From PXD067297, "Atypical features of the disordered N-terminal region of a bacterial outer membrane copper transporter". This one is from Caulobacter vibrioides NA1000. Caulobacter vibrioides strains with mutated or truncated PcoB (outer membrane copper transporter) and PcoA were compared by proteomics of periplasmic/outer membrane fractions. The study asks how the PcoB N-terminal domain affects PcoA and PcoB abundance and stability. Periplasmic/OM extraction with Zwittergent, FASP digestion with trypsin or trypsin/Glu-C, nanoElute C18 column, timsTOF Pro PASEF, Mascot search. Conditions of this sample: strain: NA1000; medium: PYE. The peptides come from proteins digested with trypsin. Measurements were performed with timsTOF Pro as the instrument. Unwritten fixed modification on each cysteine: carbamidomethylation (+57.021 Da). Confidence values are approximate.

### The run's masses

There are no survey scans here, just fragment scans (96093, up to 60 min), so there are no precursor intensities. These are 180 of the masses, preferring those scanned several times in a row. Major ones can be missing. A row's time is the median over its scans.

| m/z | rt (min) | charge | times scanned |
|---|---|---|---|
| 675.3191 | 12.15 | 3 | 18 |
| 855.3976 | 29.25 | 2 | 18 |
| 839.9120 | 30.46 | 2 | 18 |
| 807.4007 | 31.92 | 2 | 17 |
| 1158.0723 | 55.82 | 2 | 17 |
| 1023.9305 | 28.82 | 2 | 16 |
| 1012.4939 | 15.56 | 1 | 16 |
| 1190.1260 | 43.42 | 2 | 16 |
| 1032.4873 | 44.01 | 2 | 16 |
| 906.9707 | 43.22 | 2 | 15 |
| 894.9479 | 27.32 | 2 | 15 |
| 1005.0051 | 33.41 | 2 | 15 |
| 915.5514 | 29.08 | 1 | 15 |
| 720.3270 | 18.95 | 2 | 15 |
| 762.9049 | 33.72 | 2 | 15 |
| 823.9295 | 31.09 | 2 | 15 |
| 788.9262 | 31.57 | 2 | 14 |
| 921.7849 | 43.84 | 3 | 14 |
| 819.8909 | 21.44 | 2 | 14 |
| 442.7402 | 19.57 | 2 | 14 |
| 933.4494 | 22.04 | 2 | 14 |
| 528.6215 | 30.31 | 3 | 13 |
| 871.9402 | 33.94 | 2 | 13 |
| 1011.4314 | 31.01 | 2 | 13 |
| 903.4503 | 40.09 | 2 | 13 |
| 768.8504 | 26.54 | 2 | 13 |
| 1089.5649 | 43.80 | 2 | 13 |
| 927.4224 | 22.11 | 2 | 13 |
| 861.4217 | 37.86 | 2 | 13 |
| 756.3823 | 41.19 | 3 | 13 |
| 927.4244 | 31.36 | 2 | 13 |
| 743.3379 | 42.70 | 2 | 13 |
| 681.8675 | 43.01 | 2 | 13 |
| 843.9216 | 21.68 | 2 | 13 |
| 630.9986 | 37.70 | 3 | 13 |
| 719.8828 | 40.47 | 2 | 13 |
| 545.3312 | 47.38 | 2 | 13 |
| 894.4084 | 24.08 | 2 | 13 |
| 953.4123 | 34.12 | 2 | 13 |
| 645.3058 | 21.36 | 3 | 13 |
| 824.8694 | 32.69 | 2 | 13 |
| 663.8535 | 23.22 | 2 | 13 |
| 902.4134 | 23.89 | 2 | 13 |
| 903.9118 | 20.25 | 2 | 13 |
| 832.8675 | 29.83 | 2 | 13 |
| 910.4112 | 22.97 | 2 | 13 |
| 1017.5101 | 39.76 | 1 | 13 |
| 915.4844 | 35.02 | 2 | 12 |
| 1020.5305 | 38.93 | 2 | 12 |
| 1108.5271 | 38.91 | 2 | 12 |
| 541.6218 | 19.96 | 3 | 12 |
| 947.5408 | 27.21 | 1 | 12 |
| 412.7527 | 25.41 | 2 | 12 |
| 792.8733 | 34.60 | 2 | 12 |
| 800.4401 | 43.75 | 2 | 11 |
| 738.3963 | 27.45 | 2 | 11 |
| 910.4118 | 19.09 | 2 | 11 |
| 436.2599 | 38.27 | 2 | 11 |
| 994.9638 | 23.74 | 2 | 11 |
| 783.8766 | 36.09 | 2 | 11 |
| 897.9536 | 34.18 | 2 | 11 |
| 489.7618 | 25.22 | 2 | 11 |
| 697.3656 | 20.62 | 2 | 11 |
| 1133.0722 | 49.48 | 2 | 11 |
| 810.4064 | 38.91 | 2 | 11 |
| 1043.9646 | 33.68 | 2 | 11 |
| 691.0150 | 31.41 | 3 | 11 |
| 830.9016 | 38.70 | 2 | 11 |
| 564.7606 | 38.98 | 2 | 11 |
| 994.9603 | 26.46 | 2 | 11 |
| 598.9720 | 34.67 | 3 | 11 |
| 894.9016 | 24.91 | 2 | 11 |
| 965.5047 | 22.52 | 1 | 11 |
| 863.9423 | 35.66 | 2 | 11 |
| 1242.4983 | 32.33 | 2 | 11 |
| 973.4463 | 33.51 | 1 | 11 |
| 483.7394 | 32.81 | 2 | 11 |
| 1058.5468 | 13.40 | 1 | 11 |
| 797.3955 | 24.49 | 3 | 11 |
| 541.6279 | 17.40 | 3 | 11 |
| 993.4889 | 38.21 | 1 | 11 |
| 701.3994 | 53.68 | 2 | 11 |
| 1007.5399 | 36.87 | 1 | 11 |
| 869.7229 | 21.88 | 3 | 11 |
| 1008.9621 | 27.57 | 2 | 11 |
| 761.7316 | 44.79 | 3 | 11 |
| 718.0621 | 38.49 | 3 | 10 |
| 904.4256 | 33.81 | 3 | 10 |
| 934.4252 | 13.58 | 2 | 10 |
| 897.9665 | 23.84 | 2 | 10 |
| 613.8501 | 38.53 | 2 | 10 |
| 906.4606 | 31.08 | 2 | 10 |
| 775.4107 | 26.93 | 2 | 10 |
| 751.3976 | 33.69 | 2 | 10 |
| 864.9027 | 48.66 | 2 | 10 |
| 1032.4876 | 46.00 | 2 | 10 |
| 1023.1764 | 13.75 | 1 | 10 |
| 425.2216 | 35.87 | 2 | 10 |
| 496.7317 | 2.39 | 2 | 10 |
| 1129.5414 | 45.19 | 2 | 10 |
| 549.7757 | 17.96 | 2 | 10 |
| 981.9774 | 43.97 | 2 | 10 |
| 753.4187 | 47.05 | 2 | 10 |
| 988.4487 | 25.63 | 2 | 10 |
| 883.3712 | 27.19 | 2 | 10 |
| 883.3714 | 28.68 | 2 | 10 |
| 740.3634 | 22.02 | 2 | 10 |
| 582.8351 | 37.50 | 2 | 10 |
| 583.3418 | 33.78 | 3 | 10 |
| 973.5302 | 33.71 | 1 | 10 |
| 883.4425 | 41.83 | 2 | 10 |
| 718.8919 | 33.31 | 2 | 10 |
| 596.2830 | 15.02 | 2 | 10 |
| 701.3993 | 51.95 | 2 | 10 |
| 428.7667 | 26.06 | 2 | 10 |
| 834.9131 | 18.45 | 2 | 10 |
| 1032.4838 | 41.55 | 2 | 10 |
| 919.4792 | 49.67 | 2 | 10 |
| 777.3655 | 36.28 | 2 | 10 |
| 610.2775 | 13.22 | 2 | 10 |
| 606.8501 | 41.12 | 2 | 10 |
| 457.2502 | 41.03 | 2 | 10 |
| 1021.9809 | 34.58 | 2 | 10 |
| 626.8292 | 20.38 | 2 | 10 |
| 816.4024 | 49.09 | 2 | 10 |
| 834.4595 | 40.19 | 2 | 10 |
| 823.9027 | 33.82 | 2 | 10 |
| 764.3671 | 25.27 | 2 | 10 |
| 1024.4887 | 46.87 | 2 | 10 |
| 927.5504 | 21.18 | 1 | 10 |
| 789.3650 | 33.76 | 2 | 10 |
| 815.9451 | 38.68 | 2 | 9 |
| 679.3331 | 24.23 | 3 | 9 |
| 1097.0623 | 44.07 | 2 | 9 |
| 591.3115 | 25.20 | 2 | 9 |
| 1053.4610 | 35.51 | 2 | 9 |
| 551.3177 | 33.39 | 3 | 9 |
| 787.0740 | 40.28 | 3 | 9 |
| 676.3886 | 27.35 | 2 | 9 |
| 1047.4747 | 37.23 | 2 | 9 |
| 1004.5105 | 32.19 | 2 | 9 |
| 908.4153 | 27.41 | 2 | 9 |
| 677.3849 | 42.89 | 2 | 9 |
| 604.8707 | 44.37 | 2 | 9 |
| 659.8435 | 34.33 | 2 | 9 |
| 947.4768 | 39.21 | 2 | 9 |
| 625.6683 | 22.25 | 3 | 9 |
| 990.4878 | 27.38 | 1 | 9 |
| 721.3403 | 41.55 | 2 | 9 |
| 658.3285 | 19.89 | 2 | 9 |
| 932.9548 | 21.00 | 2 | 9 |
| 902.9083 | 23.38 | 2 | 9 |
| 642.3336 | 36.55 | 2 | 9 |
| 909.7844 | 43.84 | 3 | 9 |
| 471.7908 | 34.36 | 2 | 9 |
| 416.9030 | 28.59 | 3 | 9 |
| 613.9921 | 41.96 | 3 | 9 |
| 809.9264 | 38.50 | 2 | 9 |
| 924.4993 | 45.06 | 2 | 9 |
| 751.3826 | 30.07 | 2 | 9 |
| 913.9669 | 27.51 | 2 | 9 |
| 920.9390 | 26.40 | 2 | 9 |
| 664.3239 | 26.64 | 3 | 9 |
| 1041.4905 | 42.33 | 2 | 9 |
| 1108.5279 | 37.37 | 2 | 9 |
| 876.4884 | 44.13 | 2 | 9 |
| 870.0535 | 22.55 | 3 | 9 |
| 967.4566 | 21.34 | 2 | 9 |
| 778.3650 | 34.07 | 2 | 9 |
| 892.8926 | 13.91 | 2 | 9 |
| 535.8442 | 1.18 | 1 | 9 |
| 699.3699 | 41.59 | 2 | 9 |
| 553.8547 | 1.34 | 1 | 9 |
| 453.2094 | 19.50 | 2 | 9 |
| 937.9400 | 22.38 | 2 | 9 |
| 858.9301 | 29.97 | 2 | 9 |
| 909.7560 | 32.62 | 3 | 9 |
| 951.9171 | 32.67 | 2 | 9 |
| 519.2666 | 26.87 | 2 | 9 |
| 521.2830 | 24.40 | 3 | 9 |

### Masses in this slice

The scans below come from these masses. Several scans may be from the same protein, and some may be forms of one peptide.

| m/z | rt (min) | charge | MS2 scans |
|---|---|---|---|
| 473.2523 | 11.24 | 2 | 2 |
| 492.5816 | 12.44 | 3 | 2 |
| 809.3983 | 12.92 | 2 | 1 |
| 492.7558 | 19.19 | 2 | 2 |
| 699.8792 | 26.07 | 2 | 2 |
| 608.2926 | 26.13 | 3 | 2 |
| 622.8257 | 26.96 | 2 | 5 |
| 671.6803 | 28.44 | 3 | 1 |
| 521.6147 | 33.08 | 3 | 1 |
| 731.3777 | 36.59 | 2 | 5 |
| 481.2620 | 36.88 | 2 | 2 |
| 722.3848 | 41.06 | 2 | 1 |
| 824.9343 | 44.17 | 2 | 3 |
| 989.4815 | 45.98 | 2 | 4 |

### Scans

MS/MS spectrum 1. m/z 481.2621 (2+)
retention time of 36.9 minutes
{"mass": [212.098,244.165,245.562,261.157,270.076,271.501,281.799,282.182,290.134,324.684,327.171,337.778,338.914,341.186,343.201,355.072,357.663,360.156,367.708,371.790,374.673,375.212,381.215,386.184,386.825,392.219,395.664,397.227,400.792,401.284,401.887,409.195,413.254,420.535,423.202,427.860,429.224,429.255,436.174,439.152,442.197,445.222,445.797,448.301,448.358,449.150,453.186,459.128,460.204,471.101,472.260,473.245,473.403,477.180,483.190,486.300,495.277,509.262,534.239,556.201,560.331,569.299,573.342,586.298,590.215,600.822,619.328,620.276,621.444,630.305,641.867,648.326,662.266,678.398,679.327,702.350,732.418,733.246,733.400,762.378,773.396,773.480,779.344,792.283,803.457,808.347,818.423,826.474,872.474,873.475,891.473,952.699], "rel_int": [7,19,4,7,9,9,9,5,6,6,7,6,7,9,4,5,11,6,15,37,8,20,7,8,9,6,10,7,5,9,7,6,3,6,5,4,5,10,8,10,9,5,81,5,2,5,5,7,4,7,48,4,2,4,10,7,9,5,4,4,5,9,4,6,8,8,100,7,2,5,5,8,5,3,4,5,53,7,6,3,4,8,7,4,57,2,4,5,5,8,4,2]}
Ions assigned:
y2 +PK	244.165
y3 +M	375.212
y4 +P	472.260
y5 +F	619.328
y6 +L	732.418
y7 +A	803.457
b4	343.201
y8-18	872.474
y8-17	873.475
b6-18	569.299
internal-ALFP	429.255
Candidate: ASALFPMPK
Match probability: 0.99

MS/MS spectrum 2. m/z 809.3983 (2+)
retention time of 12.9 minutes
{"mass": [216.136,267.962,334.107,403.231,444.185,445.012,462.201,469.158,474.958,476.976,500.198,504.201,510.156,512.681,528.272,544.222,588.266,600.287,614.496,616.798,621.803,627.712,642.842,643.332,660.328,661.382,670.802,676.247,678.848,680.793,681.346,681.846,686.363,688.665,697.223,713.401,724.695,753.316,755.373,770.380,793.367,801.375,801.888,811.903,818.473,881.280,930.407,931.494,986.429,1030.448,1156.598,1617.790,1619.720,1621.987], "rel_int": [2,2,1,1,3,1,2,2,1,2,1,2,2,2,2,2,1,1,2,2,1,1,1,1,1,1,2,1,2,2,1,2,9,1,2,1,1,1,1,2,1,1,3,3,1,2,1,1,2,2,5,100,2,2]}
Ions assigned:
y3 +QQK	403.231
y5 +EQ	660.328
y8 +GLT	931.494
y10 +PQ	1156.598
y11^2 +K	642.842
y12^2 +S	686.363
b3 +MDS	334.107
b4 +K	462.201
b4-18	444.185
precursor	1617.790
Candidate: MDSKPQGLTEQQQK
Match probability: 0.90

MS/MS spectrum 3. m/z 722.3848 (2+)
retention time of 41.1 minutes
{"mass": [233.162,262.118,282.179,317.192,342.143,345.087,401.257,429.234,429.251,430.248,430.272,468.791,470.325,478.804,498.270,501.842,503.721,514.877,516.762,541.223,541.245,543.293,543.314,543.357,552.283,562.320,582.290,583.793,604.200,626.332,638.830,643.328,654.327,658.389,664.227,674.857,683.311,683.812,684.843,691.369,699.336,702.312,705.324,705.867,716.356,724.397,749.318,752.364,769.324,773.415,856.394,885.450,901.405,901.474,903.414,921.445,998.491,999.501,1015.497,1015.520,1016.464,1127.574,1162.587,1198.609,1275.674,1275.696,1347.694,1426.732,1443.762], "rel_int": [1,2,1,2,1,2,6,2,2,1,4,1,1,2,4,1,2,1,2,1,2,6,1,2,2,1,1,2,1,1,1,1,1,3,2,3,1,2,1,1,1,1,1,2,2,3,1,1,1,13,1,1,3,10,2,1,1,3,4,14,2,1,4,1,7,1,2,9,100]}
Ions assigned:
y3 +AAR	317.192
y4 +I	430.272
y5 +L	543.357
y6 +D	658.389
y7 +D	773.415
y8 +Q	901.474
y9 +N	1015.520
y10 +F	1162.587
y11 +L	1275.674
b3 +PAL	282.179
b4 +F	429.251
b5 +N	543.293
b8 +QDD	901.405
b10 +LI	1127.574
b11 +A	1198.609
y9-17	998.491
b6-17	654.327
a4	401.257
precursor	1443.762
Candidate: PALFNQDDLIAAR
Match probability: 0.99

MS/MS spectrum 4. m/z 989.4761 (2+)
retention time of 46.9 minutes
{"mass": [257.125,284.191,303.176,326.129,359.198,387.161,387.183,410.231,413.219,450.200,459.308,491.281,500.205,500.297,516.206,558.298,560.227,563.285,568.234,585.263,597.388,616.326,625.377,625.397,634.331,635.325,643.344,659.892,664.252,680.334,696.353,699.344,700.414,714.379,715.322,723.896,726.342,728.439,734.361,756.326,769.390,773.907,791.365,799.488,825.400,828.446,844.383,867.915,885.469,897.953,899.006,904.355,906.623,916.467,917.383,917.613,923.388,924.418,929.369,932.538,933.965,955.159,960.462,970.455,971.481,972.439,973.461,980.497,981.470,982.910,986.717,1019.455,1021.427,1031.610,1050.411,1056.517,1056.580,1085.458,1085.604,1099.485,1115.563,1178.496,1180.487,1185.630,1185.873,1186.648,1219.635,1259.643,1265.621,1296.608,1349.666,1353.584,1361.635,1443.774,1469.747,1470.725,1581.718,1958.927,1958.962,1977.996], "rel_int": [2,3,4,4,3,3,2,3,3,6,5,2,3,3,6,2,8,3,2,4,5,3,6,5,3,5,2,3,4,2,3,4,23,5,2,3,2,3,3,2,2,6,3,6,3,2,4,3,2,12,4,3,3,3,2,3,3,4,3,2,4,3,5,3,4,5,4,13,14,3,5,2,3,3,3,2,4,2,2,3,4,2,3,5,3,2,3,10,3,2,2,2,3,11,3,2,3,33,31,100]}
Ions assigned: no ion series assigned
Candidate: unassigned

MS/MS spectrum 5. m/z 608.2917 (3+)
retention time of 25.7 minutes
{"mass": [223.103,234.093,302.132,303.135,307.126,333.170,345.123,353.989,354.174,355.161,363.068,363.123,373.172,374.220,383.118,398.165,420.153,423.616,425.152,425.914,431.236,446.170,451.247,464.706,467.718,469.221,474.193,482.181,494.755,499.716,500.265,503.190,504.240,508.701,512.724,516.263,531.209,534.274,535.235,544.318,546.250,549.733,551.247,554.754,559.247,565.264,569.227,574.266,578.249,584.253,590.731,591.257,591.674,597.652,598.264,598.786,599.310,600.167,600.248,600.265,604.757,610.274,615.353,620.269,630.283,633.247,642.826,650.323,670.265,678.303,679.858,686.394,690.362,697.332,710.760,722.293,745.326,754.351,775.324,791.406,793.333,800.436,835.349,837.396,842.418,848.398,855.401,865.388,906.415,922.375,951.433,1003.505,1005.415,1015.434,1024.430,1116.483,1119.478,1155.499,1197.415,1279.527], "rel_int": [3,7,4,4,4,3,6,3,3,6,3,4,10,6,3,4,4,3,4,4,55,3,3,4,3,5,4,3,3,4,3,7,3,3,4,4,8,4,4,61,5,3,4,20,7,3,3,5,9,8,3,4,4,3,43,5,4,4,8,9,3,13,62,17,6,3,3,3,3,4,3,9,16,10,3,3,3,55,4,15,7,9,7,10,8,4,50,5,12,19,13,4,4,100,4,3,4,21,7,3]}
Ions assigned:
y3 +QAR	374.220
y4 +G	431.236
y5 +I	544.318
y6 +A	615.353
y7 +A	686.394
y8 +N	800.436
y9^2 +T	451.247
b3 +VDS	302.132
b7	678.303
b8 +D	793.333
b9 +E	922.375
b13	1279.527
b8-18	775.324
b10-18	1005.415
b11-18	1119.478
Candidate: VDSYGGVDETNAAIGQAR
Match probability: 0.99
Probably co-isolated: TTCTGVEM[Oxidation]FR, 2+, precursor 609.27. Ions: y3 469.221, y4 598.264, b6 620.269, y5 697.332, y6 754.351, y7 855.401, y8 1015.434, y9 1116.483

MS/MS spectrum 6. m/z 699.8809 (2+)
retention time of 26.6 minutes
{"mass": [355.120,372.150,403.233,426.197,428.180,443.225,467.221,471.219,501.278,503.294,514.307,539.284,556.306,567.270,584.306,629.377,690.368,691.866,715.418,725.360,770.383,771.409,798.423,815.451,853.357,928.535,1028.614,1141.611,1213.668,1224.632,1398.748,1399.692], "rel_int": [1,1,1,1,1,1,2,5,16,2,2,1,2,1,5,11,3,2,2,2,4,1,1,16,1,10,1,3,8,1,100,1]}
Ions assigned:
y5	501.278
y6 +K	629.377
y7 +W	815.451
y8 +L	928.535
y9^2 +V	514.307
y11 +AD	1213.668
b4	372.150
b5 +V	471.219
b6 +L	584.306
b7 +W	770.383
b12	1224.632
y7-17	798.423
b4-17	355.120
a5	443.225
a6	556.306
precursor	1398.748
Candidate: GQADVLWKPGATR
Match probability: 0.99

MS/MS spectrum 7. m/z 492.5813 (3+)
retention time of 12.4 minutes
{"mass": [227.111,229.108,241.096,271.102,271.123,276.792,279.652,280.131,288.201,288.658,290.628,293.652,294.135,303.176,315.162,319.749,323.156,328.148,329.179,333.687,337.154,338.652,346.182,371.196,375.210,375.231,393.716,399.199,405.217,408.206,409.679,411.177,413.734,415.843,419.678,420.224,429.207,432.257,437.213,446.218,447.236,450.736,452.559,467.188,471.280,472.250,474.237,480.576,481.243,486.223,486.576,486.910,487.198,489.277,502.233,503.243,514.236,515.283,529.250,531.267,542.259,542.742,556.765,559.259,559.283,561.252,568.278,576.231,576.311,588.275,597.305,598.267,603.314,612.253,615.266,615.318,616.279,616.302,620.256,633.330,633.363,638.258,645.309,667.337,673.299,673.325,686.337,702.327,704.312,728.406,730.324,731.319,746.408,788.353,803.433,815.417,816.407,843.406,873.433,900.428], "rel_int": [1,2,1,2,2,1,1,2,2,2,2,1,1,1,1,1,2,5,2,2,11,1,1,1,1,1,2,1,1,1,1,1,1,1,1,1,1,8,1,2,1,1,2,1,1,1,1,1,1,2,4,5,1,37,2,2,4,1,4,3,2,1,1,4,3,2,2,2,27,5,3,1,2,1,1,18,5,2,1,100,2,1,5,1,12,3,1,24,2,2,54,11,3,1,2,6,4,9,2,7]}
Ions assigned: no ion series assigned
Candidate: no reliable match

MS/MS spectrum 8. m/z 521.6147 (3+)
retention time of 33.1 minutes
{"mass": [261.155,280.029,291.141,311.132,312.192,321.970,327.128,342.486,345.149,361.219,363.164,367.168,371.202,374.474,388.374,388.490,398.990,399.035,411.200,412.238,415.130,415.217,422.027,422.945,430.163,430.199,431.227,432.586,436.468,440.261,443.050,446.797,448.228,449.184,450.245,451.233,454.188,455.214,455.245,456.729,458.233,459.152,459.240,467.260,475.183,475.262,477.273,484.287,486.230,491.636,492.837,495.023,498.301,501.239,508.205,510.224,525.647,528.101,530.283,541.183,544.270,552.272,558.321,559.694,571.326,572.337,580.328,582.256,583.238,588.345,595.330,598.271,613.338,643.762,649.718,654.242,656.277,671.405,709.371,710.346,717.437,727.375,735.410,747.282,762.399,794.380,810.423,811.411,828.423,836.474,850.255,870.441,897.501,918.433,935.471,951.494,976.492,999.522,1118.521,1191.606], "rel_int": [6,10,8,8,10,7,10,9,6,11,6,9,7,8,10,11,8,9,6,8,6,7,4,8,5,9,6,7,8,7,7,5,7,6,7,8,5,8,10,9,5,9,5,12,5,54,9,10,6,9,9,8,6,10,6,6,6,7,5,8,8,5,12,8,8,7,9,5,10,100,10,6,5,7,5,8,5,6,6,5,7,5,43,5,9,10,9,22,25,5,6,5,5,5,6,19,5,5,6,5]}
Ions assigned:
y3 +SVR	361.219
y4 +N	475.262
y5 +L	588.345
y6 +F	735.410
y7 +T	836.474
y8 +D	951.494
b3 +KQN	371.202
b4 +L	484.287
b6 +QD	727.375
b7 +T	828.423
y4-17	458.233
y5-17	571.326
b4-17	467.260
b5-17	595.330
b6-18	709.371
b6-17	710.346
b7-18	810.423
Candidate: KQNLQDTFLNSVR
Match probability: 0.99

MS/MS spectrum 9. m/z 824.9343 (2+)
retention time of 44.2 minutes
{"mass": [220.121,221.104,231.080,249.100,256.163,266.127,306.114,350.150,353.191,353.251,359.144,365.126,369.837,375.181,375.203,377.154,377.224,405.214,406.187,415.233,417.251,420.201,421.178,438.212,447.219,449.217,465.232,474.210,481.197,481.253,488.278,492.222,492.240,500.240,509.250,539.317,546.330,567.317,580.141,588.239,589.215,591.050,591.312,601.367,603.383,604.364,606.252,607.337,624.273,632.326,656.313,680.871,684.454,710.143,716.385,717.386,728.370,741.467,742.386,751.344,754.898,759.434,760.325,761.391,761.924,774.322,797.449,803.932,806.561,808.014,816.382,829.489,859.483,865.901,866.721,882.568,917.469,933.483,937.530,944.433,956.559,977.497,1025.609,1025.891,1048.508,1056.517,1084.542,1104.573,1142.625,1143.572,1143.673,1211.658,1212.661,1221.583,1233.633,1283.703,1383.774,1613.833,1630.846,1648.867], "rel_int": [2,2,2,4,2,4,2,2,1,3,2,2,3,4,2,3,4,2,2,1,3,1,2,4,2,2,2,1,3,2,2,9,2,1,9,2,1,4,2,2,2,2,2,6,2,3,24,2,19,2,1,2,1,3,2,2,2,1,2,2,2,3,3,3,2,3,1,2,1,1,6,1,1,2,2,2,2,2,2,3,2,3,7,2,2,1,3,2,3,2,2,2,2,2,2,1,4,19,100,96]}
Ions assigned:
y3 +LER	417.251
y5 +AI	601.367
y6 +D	716.385
y7 +L	829.489
y9 +PV	1025.609
y11 +AD	1211.658
y13 +TA	1383.774
b2 +QH	266.127
b4 +TA	438.212
b5 +A	509.250
b6 +D	624.273
b9 +PVL	933.483
b10 +D	1048.508
b2-17	249.100
b3-17	350.150
b4-18	420.201
b4-17	421.178
b5-17	492.222
b6-18	606.252
a5	481.253
precursor	1648.867
y11+i	1212.661
Candidate: QHTAADPVLDAILER
Match probability: 0.99

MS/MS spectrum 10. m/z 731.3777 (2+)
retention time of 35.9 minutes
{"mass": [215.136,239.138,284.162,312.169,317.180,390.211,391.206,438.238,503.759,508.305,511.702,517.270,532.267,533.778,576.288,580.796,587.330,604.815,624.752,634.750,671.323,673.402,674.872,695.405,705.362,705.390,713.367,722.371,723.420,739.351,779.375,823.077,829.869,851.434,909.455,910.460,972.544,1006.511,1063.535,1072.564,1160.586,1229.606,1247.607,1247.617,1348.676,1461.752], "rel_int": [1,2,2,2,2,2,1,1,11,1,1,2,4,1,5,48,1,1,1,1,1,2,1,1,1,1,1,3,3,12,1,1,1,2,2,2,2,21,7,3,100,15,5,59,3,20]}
Ions assigned:
y3 +SQR	390.211
y4 +W	576.288
y5 +Y	739.351
y7 +GL	909.455
y8 +P	1006.511
y8^2	503.759
y9 +G	1063.535
y9^2	532.267
y10 +P	1160.586
y10^2	580.796
y11 +S	1247.617
y12 +T	1348.676
b2 +LT	215.136
b10	1072.564
y11-18	1229.606
b3-18	284.162
b5-18	438.238
b8-18	705.390
precursor-18^2	722.371
precursor	1461.752
y7+i	910.460
Candidate: LTSPGPGLYWSQR
Match probability: 0.99

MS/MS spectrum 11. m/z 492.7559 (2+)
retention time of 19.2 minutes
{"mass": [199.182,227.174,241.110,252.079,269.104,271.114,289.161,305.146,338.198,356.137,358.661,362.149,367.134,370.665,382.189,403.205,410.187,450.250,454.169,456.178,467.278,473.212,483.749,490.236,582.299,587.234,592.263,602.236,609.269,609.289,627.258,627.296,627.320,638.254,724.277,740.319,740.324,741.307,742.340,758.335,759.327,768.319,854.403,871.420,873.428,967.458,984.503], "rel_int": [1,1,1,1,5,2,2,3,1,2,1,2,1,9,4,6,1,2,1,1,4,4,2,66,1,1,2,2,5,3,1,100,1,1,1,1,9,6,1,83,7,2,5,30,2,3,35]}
Ions assigned: no ion series assigned
Candidate: no confident match

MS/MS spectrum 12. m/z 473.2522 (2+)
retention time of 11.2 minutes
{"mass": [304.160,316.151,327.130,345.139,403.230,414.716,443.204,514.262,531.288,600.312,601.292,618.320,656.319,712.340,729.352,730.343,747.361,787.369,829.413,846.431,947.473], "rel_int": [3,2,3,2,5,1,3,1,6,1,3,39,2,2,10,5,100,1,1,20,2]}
Ions assigned:
y2 +ER	304.160
y3 +V	403.230
y4 +Q	531.288
y5 +S	618.320
y6 +E	747.361
y7 +V	846.431
y4-17	514.262
y5-18	600.312
y5-17	601.292
y6-18	729.352
y6-17	730.343
y7-18^2	414.716
internal-VES	316.151
internal-ESQ-18	327.130
internal-ESQ	345.139
Candidate: VVESQVER
Match probability: 0.99

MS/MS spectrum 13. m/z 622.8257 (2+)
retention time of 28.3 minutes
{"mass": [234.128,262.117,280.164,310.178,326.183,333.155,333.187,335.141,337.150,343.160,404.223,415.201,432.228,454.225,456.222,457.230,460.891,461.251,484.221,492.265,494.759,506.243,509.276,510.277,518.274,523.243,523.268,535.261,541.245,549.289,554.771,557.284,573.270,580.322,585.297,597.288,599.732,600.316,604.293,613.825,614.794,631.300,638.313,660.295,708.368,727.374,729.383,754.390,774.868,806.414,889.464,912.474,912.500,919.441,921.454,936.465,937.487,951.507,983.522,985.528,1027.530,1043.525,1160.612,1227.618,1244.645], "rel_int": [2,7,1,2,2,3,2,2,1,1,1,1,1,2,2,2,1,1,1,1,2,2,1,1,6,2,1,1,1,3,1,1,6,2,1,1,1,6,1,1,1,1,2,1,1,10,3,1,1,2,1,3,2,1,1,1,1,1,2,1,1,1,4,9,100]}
Ions assigned:
y4	404.223
y5 +N	518.274
y8^2 +FTF	457.230
b5	580.322
b6 +F	727.374
y10-18^2	557.284
b4-18	461.251
precursor-18^2	613.825
precursor	1244.645
Candidate: LAFFTFNGTAR
Match probability: 0.90

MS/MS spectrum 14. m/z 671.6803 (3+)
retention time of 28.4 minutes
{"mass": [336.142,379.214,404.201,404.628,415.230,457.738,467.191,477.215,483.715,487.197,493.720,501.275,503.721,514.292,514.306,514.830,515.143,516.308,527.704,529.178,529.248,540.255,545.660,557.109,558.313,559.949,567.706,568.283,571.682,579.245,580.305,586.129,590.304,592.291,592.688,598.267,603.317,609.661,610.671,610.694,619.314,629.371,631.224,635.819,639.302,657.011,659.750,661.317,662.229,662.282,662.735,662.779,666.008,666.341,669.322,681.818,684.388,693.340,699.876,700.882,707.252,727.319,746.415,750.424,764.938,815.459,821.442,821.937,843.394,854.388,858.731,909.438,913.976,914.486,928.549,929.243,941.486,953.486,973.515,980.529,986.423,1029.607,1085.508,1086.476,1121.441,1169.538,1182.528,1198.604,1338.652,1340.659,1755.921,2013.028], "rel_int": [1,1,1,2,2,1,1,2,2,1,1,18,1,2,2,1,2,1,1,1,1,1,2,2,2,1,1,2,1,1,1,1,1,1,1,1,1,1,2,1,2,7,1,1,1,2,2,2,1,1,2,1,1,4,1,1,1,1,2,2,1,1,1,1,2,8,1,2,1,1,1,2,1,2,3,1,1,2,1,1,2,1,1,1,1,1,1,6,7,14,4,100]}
Against scan 6, this peptide measures about 614.27 Da heavier. Shared peaks include that scan's y5, y6, y7, y8 and y9^2. Shifted by that mass: scan 6's b4 to 986.423 (b9 here), b5 to 1085.508 (b10 here), b6 to 1198.604 (b11 here).
Ions assigned:
y5	501.275
y6 +K	629.371
y7 +W	815.459
y8 +L	928.549
y9^2 +V	514.306
y13^2	699.876
y15^2 +DK	821.442
y16 +N	1755.921
y17^2 +A	913.976
b4	487.197
b9	986.423
b9^2	493.720
b10 +V	1085.508
b11 +L	1198.604
b5-17	598.267
b8-17	854.388
precursor-17^3	666.008
precursor	2013.028
y15^2+i	821.937
y17^2+i	914.486
Candidate: WANDKGQADVLWKPGATR
Match probability: 0.99

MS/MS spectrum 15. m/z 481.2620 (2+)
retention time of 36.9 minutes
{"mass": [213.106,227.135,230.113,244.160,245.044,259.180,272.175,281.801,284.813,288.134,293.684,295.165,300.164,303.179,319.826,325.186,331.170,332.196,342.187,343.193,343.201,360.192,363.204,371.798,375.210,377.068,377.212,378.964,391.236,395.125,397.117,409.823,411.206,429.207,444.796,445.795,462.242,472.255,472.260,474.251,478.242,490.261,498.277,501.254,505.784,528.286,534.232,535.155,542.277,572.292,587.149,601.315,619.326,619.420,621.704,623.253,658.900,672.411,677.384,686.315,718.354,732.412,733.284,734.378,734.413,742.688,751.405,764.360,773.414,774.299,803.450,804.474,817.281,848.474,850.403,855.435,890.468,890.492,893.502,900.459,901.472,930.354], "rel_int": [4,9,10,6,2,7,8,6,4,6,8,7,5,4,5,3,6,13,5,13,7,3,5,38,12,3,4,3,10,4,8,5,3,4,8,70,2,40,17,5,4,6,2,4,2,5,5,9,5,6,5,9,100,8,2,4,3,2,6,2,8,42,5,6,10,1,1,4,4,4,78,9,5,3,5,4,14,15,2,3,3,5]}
The same precursor as scan 1 and at about the same time. The peaks in common include that scan's b4, y3, y4, y5, y6 and y7.
Ions assigned:
y3 +MPK	375.210
y4 +P	472.260
y5 +F	619.326
y6 +L	732.412
y7 +A	803.450
y8 +S	890.492
b3 +ASA	230.113
b4 +L	343.201
b5 +F	490.261
b7 +PM	718.354
y2-17	227.135
b4-18	325.186
b5-18	472.255
internal-ALF	332.196
Candidate: ASALFPMPK
Match probability: 0.99

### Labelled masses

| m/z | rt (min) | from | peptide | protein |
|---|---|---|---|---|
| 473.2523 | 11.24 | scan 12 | VVESQVER | Corrinoid adenosyltransferase (A0A0H3C685) |
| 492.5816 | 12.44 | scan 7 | unlabelled | - |
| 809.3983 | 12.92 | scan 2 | MDSKPQGLTEQQQK | DUF5655 domain-containing protein (A0A0H3CAY4) |
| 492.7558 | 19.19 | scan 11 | unlabelled | - |
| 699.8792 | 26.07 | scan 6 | GQADVLWKPGATR | Corrinoid adenosyltransferase (A0A0H3C685) |
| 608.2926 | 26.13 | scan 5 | VDSYGGVDETNAAIGQAR | Corrinoid adenosyltransferase (A0A0H3C685) |
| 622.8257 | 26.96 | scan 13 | LAFFTFNGTAR | nuoL |
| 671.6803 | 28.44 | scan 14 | WANDKGQADVLWKPGATR | Corrinoid adenosyltransferase (A0A0H3C685) |
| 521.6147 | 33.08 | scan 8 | KQNLQDTFLNSVR | hfq |
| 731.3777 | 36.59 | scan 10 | LTSPGPGLYWSQR | Undecaprenyl-phosphate beta-N-acetyl-D-fucosaminephosphotransferase (A0A0H3C8D9) |
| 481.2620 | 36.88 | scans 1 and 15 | ASALFPMPK | Undecaprenyl-phosphate beta-N-acetyl-D-fucosaminephosphotransferase (A0A0H3C8D9) |
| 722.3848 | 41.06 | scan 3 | PALFNQDDLIAAR | Undecaprenyl-phosphate beta-N-acetyl-D-fucosaminephosphotransferase (A0A0H3C8D9) |
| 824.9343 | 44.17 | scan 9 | QHTAADPVLDAILER | Corrinoid adenosyltransferase (A0A0H3C685) |
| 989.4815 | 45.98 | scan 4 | unlabelled | - |

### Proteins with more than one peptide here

- Scans 1, 3, 10 and 15: 3 peptides of Undecaprenyl-phosphate beta-N-acetyl-D-fucosaminephosphotransferase (CCNA_01553, A0A0H3C8D9). These scans cover residues 30-42, 46-54 and 110-122 of its 186 residues.
- Scans 5, 6, 9, 12 and 14: 5 peptides of Corrinoid adenosyltransferase (CCNA_00766, A0A0H3C685). These scans cover residues 32-64, 92-99 and 175-192 of its 192 residues.